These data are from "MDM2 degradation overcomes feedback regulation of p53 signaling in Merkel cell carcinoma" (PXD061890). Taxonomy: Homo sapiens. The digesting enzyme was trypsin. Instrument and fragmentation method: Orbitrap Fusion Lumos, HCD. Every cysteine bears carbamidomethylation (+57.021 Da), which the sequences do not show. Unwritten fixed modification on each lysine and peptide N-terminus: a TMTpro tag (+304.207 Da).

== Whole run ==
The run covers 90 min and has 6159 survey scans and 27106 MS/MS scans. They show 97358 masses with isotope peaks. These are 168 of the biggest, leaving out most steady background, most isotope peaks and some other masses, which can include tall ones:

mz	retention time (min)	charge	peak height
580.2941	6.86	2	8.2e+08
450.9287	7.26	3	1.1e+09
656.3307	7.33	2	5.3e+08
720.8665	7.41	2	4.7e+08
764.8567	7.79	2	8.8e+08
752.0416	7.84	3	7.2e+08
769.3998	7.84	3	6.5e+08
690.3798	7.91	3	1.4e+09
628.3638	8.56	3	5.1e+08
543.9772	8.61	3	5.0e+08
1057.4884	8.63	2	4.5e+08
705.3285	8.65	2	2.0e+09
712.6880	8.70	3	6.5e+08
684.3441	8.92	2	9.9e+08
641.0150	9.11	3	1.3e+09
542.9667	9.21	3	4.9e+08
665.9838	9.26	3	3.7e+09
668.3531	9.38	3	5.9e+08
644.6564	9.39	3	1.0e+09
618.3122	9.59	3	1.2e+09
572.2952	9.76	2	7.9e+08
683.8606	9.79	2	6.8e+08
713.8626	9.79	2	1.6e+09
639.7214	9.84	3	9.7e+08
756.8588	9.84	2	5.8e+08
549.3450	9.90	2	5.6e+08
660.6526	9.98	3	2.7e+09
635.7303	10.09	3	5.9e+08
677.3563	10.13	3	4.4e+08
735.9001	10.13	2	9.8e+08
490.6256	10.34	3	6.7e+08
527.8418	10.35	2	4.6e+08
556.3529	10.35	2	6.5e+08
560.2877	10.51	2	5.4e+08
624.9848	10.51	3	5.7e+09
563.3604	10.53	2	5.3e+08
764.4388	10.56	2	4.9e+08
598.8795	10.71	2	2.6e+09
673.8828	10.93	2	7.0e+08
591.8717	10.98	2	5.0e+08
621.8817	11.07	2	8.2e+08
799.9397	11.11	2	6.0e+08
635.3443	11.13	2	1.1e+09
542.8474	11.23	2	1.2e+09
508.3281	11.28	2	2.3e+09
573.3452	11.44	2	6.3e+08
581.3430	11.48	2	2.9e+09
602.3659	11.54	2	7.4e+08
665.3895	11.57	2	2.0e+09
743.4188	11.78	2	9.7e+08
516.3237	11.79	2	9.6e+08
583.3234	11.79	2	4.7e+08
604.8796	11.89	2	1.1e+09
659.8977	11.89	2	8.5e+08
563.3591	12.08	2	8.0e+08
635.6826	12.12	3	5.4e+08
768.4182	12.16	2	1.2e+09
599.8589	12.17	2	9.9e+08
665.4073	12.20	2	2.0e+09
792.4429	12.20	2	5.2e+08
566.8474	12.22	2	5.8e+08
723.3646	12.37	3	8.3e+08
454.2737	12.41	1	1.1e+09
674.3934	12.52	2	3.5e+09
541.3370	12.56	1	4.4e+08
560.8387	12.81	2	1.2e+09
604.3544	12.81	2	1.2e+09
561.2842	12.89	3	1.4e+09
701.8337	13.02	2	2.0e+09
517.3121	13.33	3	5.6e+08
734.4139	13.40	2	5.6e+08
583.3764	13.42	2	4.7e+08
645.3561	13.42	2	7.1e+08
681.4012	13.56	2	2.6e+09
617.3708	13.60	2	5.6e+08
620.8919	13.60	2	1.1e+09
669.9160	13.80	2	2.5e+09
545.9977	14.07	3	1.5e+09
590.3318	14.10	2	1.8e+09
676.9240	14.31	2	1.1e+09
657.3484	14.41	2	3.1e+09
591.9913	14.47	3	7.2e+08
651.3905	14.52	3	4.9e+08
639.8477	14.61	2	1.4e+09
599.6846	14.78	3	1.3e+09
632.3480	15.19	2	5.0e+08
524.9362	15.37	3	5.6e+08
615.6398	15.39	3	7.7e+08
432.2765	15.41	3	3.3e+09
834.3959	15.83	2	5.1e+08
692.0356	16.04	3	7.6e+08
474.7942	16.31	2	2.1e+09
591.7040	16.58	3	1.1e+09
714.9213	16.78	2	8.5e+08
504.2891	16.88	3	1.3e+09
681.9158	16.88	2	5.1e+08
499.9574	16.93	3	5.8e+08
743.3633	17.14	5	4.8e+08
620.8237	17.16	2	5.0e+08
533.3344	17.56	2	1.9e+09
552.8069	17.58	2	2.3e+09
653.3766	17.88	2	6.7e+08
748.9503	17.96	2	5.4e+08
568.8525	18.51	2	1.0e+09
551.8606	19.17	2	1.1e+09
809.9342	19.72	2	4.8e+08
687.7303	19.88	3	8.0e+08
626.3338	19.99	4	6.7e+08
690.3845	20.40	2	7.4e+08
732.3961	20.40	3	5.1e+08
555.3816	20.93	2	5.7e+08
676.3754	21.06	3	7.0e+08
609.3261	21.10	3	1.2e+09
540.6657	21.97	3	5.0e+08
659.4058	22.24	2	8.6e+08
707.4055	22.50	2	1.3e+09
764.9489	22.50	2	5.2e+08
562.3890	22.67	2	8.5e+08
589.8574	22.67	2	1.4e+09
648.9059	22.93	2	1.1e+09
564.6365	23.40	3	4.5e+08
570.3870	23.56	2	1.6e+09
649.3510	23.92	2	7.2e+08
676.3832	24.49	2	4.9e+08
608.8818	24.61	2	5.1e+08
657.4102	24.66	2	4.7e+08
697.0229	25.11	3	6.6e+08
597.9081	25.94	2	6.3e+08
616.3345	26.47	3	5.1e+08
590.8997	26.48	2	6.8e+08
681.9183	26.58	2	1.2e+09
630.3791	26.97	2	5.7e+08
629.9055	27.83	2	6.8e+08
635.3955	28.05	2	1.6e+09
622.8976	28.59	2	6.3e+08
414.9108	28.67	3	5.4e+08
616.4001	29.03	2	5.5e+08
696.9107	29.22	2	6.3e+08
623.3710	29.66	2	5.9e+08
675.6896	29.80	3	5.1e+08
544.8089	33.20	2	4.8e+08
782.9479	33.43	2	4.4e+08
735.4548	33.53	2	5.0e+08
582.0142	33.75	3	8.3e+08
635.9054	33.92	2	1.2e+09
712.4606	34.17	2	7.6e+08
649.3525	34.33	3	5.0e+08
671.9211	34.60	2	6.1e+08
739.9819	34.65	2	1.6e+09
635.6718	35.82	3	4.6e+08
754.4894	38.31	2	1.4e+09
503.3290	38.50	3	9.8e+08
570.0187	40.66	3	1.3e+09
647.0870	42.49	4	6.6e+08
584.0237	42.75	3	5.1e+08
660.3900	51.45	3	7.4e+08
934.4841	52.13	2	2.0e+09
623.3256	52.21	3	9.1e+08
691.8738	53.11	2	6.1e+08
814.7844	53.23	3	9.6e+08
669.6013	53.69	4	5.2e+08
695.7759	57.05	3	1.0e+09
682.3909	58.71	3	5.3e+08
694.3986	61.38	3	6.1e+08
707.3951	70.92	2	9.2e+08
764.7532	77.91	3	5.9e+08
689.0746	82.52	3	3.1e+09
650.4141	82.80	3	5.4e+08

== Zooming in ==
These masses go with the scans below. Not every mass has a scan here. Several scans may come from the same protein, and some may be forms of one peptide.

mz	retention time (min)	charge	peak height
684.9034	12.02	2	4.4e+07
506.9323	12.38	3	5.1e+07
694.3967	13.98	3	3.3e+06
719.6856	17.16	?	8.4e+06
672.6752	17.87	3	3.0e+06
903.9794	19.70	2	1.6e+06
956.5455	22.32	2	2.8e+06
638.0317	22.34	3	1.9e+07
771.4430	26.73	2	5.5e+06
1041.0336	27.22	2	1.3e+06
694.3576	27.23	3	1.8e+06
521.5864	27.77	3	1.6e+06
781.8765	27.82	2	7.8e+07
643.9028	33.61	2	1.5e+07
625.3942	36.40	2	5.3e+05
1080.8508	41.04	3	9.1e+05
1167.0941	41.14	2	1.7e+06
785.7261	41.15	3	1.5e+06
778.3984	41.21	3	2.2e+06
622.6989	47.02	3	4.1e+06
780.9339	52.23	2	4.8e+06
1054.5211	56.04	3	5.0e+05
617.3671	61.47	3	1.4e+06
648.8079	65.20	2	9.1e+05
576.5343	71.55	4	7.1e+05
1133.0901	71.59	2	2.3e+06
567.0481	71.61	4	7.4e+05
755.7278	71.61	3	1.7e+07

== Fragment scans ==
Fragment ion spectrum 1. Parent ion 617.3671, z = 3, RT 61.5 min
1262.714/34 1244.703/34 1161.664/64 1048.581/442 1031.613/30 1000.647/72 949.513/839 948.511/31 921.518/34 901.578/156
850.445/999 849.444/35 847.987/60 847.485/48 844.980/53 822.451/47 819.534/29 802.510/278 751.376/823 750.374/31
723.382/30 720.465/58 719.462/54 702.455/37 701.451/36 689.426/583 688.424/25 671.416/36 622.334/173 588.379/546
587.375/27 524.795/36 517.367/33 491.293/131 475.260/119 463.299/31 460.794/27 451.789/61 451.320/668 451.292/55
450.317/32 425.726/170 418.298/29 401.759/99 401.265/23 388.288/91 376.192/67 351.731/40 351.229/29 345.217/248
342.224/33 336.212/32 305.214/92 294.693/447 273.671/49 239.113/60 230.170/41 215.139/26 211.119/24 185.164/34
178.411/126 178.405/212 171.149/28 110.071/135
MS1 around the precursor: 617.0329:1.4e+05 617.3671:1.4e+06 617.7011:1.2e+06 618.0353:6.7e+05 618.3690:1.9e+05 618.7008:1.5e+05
Annotation:
110.07: immonium H
211.12: TH-CO internal
215.14: IT internal
239.11: TH internal
294.69: y2²⁺
305.21: intact tag
336.21: y3-H2O²⁺
345.22: y3²⁺
401.76: y4²⁺
451.29: y5²⁺
451.32: y1
463.30: a1
491.29: b1
588.38: y2
622.33: b2
671.42: y3-H2O
689.43: y3
723.38: a3
751.38: b3
802.51: y4
822.45: a4
850.45: b4
901.58: y5
921.52: a5
949.51: b5
1000.65: y6
1048.58: b6
1161.66: b7
1244.70: b8-H2O
1262.71: b8
Best hit: WMEVVVITHK (almost certain, 99%)

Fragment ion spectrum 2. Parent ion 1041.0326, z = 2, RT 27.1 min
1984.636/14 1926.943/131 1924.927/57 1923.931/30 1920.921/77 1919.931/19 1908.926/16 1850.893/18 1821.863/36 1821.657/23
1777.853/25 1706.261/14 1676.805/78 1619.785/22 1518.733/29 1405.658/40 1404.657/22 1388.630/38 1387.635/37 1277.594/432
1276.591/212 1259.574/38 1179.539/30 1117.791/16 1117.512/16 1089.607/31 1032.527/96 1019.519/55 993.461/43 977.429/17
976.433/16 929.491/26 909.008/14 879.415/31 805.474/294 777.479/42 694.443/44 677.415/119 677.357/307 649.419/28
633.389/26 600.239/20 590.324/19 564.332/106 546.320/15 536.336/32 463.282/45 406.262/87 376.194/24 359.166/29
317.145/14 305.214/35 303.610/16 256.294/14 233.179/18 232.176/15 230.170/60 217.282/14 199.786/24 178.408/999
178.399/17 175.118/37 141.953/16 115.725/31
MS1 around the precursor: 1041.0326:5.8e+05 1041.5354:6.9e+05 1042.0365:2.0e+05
Annotation:
175.12: y1
305.21: intact tag
359.17: y3-NH3
376.19: y3
406.26: b1
463.28: b2
536.34: a3
546.32: b3-H2O
564.33: b3
590.32: y5
600.24: PWNSD internal
649.42: a4
677.36: y6
677.42: b4
777.48: a5
805.47: b5
879.42: y8
976.43: y9-NH3
977.43: y9-NH3 iso1
993.46: y9
1032.53: precursor-NH3²⁺
1179.54: y10
1259.57: y11-NH3
1276.59: y11
1387.64: y12-NH3
1388.63: y12-NH3 iso1
1404.66: y12
Best hit: TGTLQPWNSDSTLNSR (almost certain, 99%)

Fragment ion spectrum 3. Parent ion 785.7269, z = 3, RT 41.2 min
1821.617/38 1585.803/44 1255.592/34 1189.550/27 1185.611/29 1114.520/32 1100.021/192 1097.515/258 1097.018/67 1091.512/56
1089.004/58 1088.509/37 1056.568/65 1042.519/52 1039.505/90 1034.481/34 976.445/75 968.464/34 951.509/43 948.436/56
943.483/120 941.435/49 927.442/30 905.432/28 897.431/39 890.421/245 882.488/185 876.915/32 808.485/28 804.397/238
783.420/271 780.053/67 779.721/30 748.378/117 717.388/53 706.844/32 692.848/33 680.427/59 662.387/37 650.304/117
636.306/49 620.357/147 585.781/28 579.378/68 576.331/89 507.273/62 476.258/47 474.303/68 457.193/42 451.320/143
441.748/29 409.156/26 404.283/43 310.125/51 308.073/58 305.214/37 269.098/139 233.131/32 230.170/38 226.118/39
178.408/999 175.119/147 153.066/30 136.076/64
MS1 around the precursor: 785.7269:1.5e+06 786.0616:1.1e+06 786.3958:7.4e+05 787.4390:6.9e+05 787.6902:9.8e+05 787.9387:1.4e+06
Annotation:
175.12: y1
305.21: intact tag
404.28: b1
474.30: y4
576.33: b3
717.39: y6
748.38: b5
779.72: precursor-H2O³⁺
780.05: precursor-NH3³⁺
804.40: y14²⁺
890.42: y16²⁺
943.48: y8
976.45: y18²⁺
1056.57: y9
1185.61: y10
Best hit: VGDGDLSAEEIPENEVSLR with a sodium ion in place of a proton (+21.982 Da); the site is not settled (highly likely, 90%)

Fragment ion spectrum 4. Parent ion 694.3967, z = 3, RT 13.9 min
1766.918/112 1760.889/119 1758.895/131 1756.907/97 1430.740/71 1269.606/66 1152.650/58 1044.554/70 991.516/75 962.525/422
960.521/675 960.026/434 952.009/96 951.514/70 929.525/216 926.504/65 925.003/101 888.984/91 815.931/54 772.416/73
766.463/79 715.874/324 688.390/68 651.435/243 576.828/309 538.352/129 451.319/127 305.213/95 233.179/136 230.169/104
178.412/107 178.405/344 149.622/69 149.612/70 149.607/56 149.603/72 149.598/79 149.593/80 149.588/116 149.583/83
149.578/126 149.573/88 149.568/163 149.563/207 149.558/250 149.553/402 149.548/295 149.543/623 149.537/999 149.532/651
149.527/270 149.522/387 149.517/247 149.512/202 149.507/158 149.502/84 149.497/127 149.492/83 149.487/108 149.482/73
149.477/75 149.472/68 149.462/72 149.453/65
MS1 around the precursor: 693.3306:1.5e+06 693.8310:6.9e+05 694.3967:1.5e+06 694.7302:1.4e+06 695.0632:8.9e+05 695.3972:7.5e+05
Annotation:
305.21: intact tag
451.32: y1
538.35: y2
576.83: b5²⁺
651.44: y3
688.39: precursor-H2O³⁺
715.87: b7²⁺
766.46: y4
772.42: b8²⁺
815.93: b9²⁺
929.53: y5
1044.55: y6
1152.65: b5
1430.74: b7
Best hit: GNKEDYDLSK (almost certain, 99%)

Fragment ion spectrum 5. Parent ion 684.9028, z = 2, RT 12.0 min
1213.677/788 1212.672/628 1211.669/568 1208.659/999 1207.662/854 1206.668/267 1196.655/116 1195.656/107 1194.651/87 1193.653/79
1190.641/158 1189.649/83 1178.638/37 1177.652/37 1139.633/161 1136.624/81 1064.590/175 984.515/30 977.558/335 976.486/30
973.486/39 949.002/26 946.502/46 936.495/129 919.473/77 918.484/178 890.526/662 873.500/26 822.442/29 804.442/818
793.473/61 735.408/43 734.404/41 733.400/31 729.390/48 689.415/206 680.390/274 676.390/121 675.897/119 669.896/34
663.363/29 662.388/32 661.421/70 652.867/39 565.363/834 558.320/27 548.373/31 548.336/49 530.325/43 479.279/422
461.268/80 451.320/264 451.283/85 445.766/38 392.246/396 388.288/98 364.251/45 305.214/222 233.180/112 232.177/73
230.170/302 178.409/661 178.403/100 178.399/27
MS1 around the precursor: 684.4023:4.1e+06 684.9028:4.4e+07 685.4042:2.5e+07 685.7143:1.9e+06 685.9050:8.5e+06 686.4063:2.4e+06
Annotation:
305.21: intact tag
364.25: a1
392.25: b1
445.77: y5²⁺
451.28: a2
451.32: y1
461.27: b2-H2O
479.28: b2
548.34: a3
558.32: b3-H2O
565.36: y2
661.42: a4
663.36: y3-NH3
675.90: precursor-H2O²⁺
676.39: precursor-NH3²⁺
680.39: y3
689.42: b4
793.47: y4
804.44: b5
873.50: y5-NH3
890.53: y5
918.48: b6
977.56: y6
Best hit: SSPLDNK (almost certain, 99%)

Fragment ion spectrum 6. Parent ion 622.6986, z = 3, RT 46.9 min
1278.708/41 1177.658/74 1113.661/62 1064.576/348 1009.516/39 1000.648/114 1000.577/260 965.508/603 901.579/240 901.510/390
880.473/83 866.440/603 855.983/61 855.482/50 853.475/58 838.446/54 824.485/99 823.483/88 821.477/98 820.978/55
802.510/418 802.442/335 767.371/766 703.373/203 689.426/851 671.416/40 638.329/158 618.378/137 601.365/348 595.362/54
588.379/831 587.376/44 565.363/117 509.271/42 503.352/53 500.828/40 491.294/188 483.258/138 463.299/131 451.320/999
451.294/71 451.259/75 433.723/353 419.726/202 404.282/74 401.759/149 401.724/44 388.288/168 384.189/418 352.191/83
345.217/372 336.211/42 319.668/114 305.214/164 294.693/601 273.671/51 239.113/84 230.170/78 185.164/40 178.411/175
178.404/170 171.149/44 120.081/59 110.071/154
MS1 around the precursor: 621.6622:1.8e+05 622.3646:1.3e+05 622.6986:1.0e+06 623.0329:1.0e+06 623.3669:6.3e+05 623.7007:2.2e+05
Relative to scan 1, the neutral mass is about 15.99 Da heavier. Shared peaks include that scan's y2²⁺, y3, y3²⁺, y4, y4²⁺, y5, y5²⁺ and y6. Shifted by that mass: that scan's b2 to 638.33, b3 to 767.37, b4 to 866.44, b5 to 965.51, b6 to 1064.58.
Annotation:
110.07: immonium H
239.11: TH internal
294.69: y2²⁺
305.21: intact tag
336.21: y3-H2O²⁺
345.22: y3²⁺
401.76: y4²⁺
451.29: y5²⁺
451.32: y1
463.30: a1
491.29: b1
500.83: y6²⁺
588.38: y2
601.37: precursor-CH4SO³⁺
638.33: b2
671.42: y3-H2O
689.43: y3
703.37: b3-CH4SO
767.37: b3
802.44: b4-CH4SO
802.51: y4
838.45: a4
866.44: b4
901.51: b5-CH4SO
901.58: y5
965.51: b5
1000.58: b6-CH4SO
1000.65: y6
1064.58: b6
1113.66: b7-CH4SO
1177.66: b7
1278.71: b8
Best hit: WM[Oxidation]EVVVITHK (almost certain, 99%)

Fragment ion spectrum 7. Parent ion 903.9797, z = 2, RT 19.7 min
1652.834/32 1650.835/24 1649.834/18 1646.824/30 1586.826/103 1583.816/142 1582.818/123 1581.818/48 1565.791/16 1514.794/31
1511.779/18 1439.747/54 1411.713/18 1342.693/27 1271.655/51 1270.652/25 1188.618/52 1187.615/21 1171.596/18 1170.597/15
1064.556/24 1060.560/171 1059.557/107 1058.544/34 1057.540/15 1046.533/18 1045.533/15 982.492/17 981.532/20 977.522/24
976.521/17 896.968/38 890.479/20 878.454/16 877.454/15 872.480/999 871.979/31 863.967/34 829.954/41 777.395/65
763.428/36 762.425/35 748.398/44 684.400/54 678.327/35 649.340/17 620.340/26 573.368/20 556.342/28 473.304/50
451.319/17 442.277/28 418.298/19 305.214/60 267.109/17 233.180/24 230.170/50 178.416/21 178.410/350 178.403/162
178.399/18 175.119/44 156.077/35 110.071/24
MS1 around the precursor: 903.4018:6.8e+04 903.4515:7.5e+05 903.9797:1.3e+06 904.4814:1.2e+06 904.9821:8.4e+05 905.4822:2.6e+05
Annotation:
175.12: y1
305.21: intact tag
473.30: b2
556.34: b3-CH4SO
620.34: b3
649.34: y5
684.40: b4-CH4SO
748.40: b4
762.43: y6
871.98: precursor-CH4SO²⁺
981.53: b7-CH4SO
1045.53: b7
1046.53: b7 iso1
1059.56: y9
1170.60: y10-NH3
1171.60: y10-NH3 iso1
1187.62: y10
1270.65: y11-CH4SO
Best hit: PAM[Oxidation]QPAEIQFAQR (more likely than not, 80%); else anything else (less likely, 20%)

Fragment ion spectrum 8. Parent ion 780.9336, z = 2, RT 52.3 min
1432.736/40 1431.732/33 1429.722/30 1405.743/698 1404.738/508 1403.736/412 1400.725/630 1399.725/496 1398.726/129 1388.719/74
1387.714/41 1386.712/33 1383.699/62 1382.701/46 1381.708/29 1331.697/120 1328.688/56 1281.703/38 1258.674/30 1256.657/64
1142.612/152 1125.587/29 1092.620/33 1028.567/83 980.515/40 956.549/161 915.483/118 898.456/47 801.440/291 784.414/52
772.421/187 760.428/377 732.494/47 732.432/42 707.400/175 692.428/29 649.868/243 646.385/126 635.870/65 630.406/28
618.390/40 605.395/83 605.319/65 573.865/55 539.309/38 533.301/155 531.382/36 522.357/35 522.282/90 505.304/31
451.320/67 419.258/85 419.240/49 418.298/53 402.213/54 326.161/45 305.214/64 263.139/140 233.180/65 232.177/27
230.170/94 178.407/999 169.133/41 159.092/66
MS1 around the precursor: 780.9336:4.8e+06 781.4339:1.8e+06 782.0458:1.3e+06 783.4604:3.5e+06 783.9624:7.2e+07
Annotation:
159.09: immonium W
263.14: y2
305.21: intact tag
402.21: y3-NH3
419.24: y3
419.26: b1
505.30: a2
533.30: b2
539.31: PVWR internal
605.32: y4
618.39: a3
646.39: b3
649.87: b8²⁺
732.43: a4
760.43: b4
772.42: precursor-NH3²⁺
784.41: y6-NH3
801.44: y6
898.46: y7-NH3
915.48: y7
956.55: b6
1028.57: y8
1281.70: b8-NH3
Best hit: NNLNPVWRPF (almost certain, 99%)

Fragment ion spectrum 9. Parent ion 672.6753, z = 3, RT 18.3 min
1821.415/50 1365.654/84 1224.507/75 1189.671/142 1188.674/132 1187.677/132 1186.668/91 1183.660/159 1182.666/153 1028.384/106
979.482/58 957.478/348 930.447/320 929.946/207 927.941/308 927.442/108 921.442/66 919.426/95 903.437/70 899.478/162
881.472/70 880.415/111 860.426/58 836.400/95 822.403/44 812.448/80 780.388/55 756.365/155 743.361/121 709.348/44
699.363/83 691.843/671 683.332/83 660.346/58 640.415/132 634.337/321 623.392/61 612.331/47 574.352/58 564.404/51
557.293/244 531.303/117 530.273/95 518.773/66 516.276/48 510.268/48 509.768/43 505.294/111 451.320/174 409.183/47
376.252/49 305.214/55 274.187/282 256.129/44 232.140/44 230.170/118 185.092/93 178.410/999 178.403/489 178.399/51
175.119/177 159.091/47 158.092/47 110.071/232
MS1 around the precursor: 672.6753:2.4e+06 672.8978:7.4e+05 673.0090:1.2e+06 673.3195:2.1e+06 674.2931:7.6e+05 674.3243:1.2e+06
Annotation:
158.09: y1-NH3
159.09: immonium W
175.12: y1
232.14: y2
305.21: intact tag
376.25: b1
505.29: b2
530.27: b7²⁺
531.30: y4
557.29: y9²⁺
634.34: b3
660.35: y5
683.33: y12-NH3²⁺
691.84: y12²⁺
743.36: b11²⁺
756.37: y13²⁺
836.40: b12²⁺
860.43: y7
903.44: b6
957.48: y8
1365.65: y12-NH3
Best hit: AEEPGDRPAEEWLGR (almost certain, 99%)

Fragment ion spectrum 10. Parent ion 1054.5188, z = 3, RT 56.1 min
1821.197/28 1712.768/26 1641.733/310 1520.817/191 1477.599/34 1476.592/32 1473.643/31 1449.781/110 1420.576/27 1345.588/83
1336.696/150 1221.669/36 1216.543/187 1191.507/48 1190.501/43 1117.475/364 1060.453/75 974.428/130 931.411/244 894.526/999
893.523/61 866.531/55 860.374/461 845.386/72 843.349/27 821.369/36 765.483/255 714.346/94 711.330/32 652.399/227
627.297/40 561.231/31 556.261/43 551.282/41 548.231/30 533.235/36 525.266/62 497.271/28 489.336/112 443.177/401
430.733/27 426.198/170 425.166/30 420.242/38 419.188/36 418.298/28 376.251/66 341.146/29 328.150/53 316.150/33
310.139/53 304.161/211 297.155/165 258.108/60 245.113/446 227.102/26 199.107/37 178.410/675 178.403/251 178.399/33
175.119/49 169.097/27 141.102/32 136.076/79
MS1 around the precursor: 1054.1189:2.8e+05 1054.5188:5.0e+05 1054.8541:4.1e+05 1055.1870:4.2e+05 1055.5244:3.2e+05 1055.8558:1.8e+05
Annotation:
136.08: immonium Y
141.10: AP-CO internal
169.10: AP internal
175.12: y1
199.11: PT internal
227.10: EP internal
258.11: QE internal
297.16: PAQ internal
304.16: y2
310.14: EPT-H2O internal
328.15: EPT internal
376.25: b1
419.19: y3
426.20: PAQE internal
443.18: PTED internal
489.34: b2
525.27: PAQEV internal
548.23: y4
556.26: PTEDL internal
627.30: PTEDLA internal
652.40: b3
765.48: b4
821.37: y15²⁺
843.35: y7-NH3
860.37: y7
866.53: a5
894.53: b5
931.41: y8
1060.45: y9
1117.48: y10
1216.54: y11
1221.67: b8
1336.70: b9
1345.59: y12
1449.78: b10
1473.64: y13
1520.82: b11
1641.73: y15
1712.77: y16
Best hit: ALYLEPTEDLAPAQEVGEAPSQEDER (almost certain, 99%)
Apparently also in the isolation window: DMYMESEGGDGYLAPENGYLM[Oxidation]EAAPE (3+), giving y2 245.11, y3 316.15, b2 551.28, b3 714.35, b4 845.39, b5 974.43, b7 1190.50, b11 1476.59

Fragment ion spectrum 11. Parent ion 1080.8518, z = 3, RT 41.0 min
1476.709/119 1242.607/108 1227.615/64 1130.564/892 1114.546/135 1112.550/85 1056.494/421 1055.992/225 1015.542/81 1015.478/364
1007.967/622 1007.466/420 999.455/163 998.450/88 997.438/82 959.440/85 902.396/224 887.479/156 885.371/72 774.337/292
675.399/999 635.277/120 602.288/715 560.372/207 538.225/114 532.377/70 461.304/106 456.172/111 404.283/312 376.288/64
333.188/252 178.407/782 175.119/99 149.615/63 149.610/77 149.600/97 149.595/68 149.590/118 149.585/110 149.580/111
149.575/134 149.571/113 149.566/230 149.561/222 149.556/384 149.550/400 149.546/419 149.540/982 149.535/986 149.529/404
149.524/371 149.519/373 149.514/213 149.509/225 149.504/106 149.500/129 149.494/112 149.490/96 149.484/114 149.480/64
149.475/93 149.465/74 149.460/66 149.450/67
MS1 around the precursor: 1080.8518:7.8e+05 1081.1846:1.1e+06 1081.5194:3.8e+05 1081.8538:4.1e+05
Annotation:
175.12: y1
333.19: y3
376.29: a1
404.28: b1
456.17: DPDQ internal
461.30: b2
532.38: a3
538.23: PPNND internal
560.37: b3
602.29: y6
635.28: PPPNND internal
675.40: b4
774.34: y8
885.37: y9-NH3
887.48: b6
902.40: y9
998.45: y10-NH3
1007.47: y19²⁺
1007.97: y19²⁺ iso1
1015.48: y10
1015.54: b7
1055.99: y20²⁺
1056.49: y20²⁺ iso1
1112.55: b8-H2O
1114.55: y11
1130.56: b8
1227.62: b9
1242.61: y12
1476.71: y14
Best hit: VGVDPDQDPPPNNDSFQVLQGDGPDSAR (almost certain, 99%)

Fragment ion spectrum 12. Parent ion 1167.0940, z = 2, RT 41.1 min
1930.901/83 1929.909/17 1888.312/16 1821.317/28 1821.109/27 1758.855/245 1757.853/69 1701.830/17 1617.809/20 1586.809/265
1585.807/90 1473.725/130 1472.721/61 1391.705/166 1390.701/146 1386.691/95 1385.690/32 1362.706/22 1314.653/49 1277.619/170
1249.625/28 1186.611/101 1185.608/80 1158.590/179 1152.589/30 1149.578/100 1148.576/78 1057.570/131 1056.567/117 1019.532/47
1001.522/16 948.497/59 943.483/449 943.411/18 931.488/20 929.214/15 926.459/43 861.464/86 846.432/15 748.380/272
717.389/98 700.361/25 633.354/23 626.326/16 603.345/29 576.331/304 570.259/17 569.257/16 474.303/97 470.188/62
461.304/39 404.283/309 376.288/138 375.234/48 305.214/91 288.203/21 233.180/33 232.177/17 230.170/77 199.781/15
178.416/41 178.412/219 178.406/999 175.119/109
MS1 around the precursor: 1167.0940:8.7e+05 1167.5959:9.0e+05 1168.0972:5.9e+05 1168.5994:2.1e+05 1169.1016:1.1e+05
Relative to scan 3, the neutral mass is about 21.99 Da lighter. The peaks in common include that scan's b3, b5, y1, y4, y6, y8, y9 and y10.
Annotation:
175.12: y1
288.20: y2
305.21: intact tag
375.23: y3
376.29: a1
404.28: b1
461.30: b2
470.19: PENE internal
474.30: y4
569.26: PENEV internal
576.33: b3
603.35: y5
633.35: b4
700.36: y6-NH3
717.39: y6
748.38: b5
846.43: y7
861.46: b6
926.46: y8-NH3
943.48: y8
948.50: b7
1001.52: b8-H2O
1019.53: b8
1056.57: y9
1057.57: y9 iso1
1148.58: b9
1149.58: b9 iso1
1158.59: precursor-NH3²⁺
1185.61: y10
1186.61: y10 iso1
1249.63: a10
1277.62: b10
1314.65: y11
1362.71: a11
1385.69: y12
1390.70: b11
1391.71: b11 iso1
1472.72: y13
1585.81: y14
1757.85: y16
1929.91: y18
Best hit: VGDGDLSAEEIPENEVSLR (almost certain, 99%)

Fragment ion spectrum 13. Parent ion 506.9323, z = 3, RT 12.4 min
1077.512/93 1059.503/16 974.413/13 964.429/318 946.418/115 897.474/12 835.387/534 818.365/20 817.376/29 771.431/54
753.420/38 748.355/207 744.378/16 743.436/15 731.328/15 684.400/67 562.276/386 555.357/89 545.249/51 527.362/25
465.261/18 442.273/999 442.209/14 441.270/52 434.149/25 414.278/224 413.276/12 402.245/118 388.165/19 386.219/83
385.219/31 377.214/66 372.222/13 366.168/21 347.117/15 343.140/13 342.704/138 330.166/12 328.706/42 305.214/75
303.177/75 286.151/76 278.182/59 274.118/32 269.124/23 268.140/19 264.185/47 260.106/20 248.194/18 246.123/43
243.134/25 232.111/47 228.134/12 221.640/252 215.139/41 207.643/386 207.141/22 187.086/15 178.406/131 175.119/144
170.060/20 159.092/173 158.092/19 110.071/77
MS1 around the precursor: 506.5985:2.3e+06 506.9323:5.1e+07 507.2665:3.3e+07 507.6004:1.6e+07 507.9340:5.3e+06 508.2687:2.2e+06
Annotation:
110.07: immonium H
158.09: y1-NH3
159.09: immonium W
175.12: y1
215.14: LE-CO internal
221.64: b1²⁺
228.13: VQ internal
232.11: CV-CO internal
243.13: LE internal
246.12: SW-CO internal
260.11: CV internal
274.12: SW internal
278.18: b2²⁺
286.15: y2-NH3
303.18: y2
305.21: intact tag
330.17: LES internal
342.70: b3²⁺
347.12: WC internal
366.17: y5-NH3²⁺
377.21: b4-H2O²⁺
385.22: y3-NH3
386.22: b4²⁺
388.17: CVQ internal
402.25: y3
414.28: a1
434.15: SWC internal
442.27: b1
527.36: a2
545.25: y4-NH3
555.36: b2
562.28: y4
684.40: b3
731.33: y5-NH3
743.44: a4
748.36: y5
753.42: b4-H2O
771.43: b4
817.38: y6-H2O
818.37: y6-NH3
835.39: y6
946.42: y7-H2O
964.43: y7
1059.50: y8-H2O
1077.51: y8
Best hit: HLESWCVQR (almost certain, 99%)

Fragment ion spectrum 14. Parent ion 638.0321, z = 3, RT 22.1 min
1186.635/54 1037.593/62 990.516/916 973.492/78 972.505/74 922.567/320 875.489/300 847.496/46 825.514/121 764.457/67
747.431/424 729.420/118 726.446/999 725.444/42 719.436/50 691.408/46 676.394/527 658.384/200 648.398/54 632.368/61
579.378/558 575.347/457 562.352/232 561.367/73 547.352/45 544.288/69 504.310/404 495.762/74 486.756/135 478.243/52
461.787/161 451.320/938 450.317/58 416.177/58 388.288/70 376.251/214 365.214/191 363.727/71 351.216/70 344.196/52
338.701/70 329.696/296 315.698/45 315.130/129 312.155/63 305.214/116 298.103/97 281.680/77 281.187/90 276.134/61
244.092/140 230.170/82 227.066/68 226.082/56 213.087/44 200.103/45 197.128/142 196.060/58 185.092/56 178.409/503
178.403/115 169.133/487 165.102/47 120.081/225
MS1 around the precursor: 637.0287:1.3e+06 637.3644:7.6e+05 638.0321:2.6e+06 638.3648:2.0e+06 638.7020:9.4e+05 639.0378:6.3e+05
Annotation:
120.08: immonium F
169.13: PV-CO internal
185.09: DP-CO internal
197.13: PV internal
200.10: QA internal
213.09: DP internal
244.09: QD internal
276.13: FQ internal
281.68: y2-NH3²⁺
305.21: intact tag
312.16: DPV internal
315.13: AQD internal
344.20: PVF internal
363.73: y3²⁺
376.25: b1
416.18: TAQD internal
451.32: y1
461.79: y5²⁺
504.31: b2
547.35: a3
561.37: y2-H2O
562.35: y2-NH3
575.35: b3
579.38: y2
648.40: a4
658.38: b4-H2O
676.39: b4
719.44: a5
726.45: y3
729.42: b5-H2O
747.43: b5
825.51: y4
847.50: a6
875.49: b6
922.57: y5
972.51: b7-H2O
973.49: b7-NH3
990.52: b7
1037.59: y6
1186.64: b9
Best hit: AQATAQDPVFQK (almost certain, 99%)

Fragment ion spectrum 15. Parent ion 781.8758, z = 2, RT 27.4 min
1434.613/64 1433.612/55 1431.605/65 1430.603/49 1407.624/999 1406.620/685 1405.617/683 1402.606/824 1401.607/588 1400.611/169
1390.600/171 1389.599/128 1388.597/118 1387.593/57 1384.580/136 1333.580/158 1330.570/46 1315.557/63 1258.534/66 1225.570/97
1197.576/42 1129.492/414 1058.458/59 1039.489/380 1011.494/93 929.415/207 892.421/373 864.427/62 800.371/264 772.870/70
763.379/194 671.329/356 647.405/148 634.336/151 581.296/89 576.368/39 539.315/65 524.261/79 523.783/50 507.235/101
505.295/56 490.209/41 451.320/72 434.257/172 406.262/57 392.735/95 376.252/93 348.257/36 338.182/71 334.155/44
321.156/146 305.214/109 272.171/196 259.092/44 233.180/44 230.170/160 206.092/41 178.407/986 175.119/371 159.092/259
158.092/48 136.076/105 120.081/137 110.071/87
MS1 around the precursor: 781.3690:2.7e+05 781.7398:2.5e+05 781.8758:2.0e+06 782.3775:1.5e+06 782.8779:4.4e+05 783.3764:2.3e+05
Annotation:
120.08: immonium F
136.08: immonium Y
158.09: y1-NH3
159.09: immonium W
175.12: y1
305.21: intact tag
321.16: y2-NH3
338.18: y2
406.26: a1
434.26: b1
505.30: b2
507.24: y3-NH3
524.26: y3
634.34: b3
671.33: y4
763.38: b4
772.87: precursor-H2O²⁺
800.37: y5
864.43: a5
892.42: b5
929.42: y6
1011.49: a6
1039.49: b6
1058.46: y7
1129.49: y8
1197.58: a7
1225.57: b7
Best hit: EAEEEFWYR (almost certain, 99%)

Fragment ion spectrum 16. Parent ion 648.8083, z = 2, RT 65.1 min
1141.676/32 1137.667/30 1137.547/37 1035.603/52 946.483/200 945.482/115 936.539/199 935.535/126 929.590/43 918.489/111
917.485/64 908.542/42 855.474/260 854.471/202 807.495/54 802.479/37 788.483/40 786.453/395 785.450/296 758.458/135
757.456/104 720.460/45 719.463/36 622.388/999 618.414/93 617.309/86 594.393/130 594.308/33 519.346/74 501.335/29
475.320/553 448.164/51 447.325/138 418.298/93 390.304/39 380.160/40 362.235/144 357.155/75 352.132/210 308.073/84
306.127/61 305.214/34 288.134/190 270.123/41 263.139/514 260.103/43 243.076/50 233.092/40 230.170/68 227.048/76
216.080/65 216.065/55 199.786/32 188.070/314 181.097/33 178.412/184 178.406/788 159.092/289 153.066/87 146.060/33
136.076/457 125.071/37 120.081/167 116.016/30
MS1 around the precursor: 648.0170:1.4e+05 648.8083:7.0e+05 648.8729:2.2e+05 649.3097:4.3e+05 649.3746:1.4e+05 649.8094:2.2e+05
Annotation:
120.08: immonium F
136.08: immonium Y
159.09: immonium W
288.13: y2-CH4SO
305.21: intact tag
352.13: y2
362.24: b1
447.33: a2
448.16: y3-CH4SO
475.32: b2
594.39: a3
622.39: b3
757.46: a4
785.45: b4
917.49: a5
945.48: b5
Best hit: GLFYCM[Oxidation]W (highly likely, 95%)

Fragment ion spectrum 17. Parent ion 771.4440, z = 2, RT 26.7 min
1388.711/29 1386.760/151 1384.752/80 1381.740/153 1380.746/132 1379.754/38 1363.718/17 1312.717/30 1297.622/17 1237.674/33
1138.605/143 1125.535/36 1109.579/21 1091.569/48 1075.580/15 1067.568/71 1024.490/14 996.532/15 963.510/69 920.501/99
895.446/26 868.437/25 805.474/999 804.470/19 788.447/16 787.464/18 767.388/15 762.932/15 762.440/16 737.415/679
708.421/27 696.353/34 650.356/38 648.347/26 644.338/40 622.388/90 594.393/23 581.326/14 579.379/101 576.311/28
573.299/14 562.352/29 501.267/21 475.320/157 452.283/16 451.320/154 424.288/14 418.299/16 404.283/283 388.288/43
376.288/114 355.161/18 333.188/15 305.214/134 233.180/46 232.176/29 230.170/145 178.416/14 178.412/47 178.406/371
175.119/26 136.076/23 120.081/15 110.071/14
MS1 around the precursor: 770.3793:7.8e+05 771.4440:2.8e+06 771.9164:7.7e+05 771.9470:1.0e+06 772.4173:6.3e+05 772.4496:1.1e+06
Annotation:
120.08: immonium F
305.21: intact tag
355.16: PEQ internal
376.29: a1
404.28: b1
451.32: y1
475.32: b2
562.35: y2-NH3
579.38: y2
594.39: a3
622.39: b3
708.42: y3
737.42: b4
762.44: precursor-H2O²⁺
762.93: precursor-NH3²⁺
787.46: y4-H2O
788.45: y4-NH3
805.47: y4
920.50: y5
963.51: b6
1067.57: y6
1091.57: b7
1138.61: y7
Best hit: VAFDPEQK (almost certain, 99%)

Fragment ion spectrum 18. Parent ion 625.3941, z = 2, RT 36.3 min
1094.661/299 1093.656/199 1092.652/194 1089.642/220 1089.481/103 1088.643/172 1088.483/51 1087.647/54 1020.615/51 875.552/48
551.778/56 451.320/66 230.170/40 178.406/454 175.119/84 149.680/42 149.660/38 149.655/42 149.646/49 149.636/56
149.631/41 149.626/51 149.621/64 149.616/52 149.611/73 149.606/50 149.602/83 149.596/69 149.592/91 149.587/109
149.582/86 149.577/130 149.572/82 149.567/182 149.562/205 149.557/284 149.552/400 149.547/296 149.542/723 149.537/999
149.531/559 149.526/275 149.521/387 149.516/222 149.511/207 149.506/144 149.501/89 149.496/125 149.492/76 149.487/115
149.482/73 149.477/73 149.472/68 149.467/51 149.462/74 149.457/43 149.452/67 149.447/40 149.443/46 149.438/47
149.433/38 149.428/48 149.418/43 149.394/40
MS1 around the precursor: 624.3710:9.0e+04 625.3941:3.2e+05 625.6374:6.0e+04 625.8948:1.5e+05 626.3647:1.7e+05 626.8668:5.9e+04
Annotation:
175.12: y1
875.55: b6
Best hit: GLLSVTVTR (highly likely, 90%)

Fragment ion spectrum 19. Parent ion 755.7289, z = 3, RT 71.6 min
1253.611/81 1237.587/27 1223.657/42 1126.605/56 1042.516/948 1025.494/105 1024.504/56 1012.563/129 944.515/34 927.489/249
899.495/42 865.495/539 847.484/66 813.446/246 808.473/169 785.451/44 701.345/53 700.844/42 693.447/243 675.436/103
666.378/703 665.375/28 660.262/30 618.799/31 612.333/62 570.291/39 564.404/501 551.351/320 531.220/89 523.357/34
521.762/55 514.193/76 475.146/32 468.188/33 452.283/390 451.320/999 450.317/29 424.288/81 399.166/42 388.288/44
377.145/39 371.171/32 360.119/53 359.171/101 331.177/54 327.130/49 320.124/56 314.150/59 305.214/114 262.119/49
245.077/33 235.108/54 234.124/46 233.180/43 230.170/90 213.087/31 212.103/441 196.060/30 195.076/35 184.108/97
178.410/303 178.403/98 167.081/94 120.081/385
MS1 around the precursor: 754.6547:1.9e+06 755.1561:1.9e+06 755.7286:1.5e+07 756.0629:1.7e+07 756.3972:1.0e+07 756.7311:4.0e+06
Annotation:
120.08: immonium F
184.11: PN-CO internal
212.10: PN internal
213.09: DP internal
234.12: FN-CO internal
245.08: DE internal
262.12: FN internal
305.21: intact tag
320.12: FGD internal
327.13: NDP internal
359.17: PNF internal
377.15: DFN internal
424.29: a1
451.32: y1
452.28: b1
523.36: a2
531.22: PNFGD internal
551.35: b2
564.40: y2
612.33: y8²⁺
660.26: PNFGDE internal
666.38: b3
675.44: y3-H2O
693.45: y3
785.45: a4
808.47: y4
813.45: b4
847.48: y5-H2O
865.50: y5
899.50: a5
927.49: b5
1012.56: y6
1024.50: b6-H2O
1025.49: b6-NH3
1042.52: b6
1126.61: y7
1223.66: y8
1253.61: b8
Best hit: FVDFNDPNFGDELK (almost certain, 99%)

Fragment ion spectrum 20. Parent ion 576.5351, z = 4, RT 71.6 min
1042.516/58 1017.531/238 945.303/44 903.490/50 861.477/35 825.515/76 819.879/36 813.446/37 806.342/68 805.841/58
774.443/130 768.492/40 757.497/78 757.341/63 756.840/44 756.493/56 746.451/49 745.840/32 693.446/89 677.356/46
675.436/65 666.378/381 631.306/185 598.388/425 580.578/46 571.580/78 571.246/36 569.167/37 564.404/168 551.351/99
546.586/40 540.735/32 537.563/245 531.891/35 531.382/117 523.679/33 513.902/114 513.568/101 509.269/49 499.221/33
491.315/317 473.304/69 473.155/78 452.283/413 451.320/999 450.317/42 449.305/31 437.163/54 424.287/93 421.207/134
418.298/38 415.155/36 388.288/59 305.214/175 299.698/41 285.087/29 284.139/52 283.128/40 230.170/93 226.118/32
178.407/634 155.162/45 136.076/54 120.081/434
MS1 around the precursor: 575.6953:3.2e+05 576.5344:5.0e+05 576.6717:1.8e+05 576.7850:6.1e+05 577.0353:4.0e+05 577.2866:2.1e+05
Relative to scan 19, this peptide measures about 37.95 Da heavier. Recurring here: scan 19's b1, b2, b3, b4, b6, y1, y2 and y3. Moved by the same mass, divided by the ion's charge: scan 19's y8²⁺ to 631.31.
Annotation:
120.08: immonium F
305.21: intact tag
424.29: a1
451.32: y1
452.28: b1
551.35: b2
564.40: y2
569.17: PNFGD[Cation:Ca] internal
631.31: y8²⁺
666.38: b3
675.44: y3-H2O
693.45: y3
745.84: y10²⁺
813.45: b4
1042.52: b6
Best hit: FVDFNDPNFGDELK with a calcium ion in place of two protons (+37.947 Da) (unlocalised) (highly likely, 90%)

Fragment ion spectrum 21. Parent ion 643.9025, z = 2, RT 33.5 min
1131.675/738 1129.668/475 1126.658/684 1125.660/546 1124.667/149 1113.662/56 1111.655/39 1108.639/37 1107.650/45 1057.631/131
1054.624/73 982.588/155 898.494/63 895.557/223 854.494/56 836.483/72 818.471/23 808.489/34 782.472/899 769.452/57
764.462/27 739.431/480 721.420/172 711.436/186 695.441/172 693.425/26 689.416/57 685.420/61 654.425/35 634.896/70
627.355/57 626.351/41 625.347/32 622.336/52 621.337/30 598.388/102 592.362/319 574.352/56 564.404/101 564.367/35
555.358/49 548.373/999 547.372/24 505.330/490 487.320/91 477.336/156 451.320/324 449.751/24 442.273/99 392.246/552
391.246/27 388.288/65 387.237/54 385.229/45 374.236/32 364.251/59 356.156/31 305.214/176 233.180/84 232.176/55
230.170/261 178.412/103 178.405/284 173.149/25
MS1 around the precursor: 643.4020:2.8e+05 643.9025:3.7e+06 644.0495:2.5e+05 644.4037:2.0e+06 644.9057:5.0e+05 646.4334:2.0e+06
Annotation: nothing assigned
Best hit: not identified

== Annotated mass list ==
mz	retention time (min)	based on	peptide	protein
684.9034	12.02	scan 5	SSPLDNK	SCG3
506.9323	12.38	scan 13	HLESWCVQR	NDUFB9
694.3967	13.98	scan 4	GNKEDYDLSK	SCG3
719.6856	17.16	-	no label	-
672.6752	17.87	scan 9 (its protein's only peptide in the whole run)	AEEPGDRPAEEWLGR	SFT2D3 (rests on one peptide)
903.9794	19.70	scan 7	PAM[Oxidation]QPAEIQFAQR (uncertain)	RRP1B, if the peptide is right
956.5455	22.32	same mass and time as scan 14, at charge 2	AQATAQDPVFQK	TRRAP
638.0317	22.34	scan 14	AQATAQDPVFQK	TRRAP
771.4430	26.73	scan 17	VAFDPEQK	RRP1B
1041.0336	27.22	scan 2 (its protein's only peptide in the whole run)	TGTLQPWNSDSTLNSR	RACGAP1 (rests on one peptide)
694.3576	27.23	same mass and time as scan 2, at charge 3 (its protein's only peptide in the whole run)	TGTLQPWNSDSTLNSR	RACGAP1 (rests on one peptide)
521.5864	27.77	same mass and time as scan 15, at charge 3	EAEEEFWYR	NDUFB9
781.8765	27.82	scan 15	EAEEEFWYR	NDUFB9
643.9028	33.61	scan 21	no label	-
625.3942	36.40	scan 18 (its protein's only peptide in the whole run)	GLLSVTVTR	CELSR3 (rests on one peptide)
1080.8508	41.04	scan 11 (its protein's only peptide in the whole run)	VGVDPDQDPPPNNDSFQVLQGDGPDSAR	SLC9A7 (rests on one peptide)
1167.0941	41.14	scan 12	VGDGDLSAEEIPENEVSLR	RRP1B
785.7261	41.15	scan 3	VGDGDLSAEEIPENEVSLR, carrying a sodium ion in place of a proton (+21.982 Da) at an undetermined site	RRP1B
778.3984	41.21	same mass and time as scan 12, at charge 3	VGDGDLSAEEIPENEVSLR	RRP1B
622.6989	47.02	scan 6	WM[Oxidation]EVVVITHK	TRRAP
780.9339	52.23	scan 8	NNLNPVWRPF	CPNE3
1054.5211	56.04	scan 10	ALYLEPTEDLAPAQEVGEAPSQEDER	SBF1
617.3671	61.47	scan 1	WMEVVVITHK	TRRAP
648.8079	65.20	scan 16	GLFYCM[Oxidation]W	RRP1B (or a close relative)
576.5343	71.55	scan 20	FVDFNDPNFGDELK plus a calcium ion in place of two protons (+37.947 Da), site not determined	TRRAP
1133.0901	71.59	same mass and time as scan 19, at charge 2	FVDFNDPNFGDELK	TRRAP
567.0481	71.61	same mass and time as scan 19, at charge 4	FVDFNDPNFGDELK	TRRAP
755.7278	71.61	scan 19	FVDFNDPNFGDELK	TRRAP

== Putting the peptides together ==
- Scans 1, 6, 14, 19 and 20: 3 peptides of Transformation/transcription domain-associated protein (TRRAP, Q9Y4A5). These scans cover residues 1474-1483, 1756-1769 and 3404-3415 of its 3859 residues.
- Scans 3, 12, 16 and 17: 3 peptides of Ribosomal RNA processing protein 1 homolog B (RRP1B, Q14684). These scans cover residues 57-63, 239-257 and 713-720 of its 758 residues. 1 of the peptides could also come from a close relative. Scan 7 may belong here too.
- Scans 4 and 5: 2 peptides of Secretogranin-3 (SCG3, Q8WXD2). These scans cover residues 96-102 and 426-435 of its 468 residues.
- Scans 13 and 15: 2 peptides of NADH dehydrogenase [ubiquinone] 1 beta subcomplex subunit 9 (NDUFB9, Q9Y6M9). These scans cover residues 26-34 and 66-74 of its 179 residues.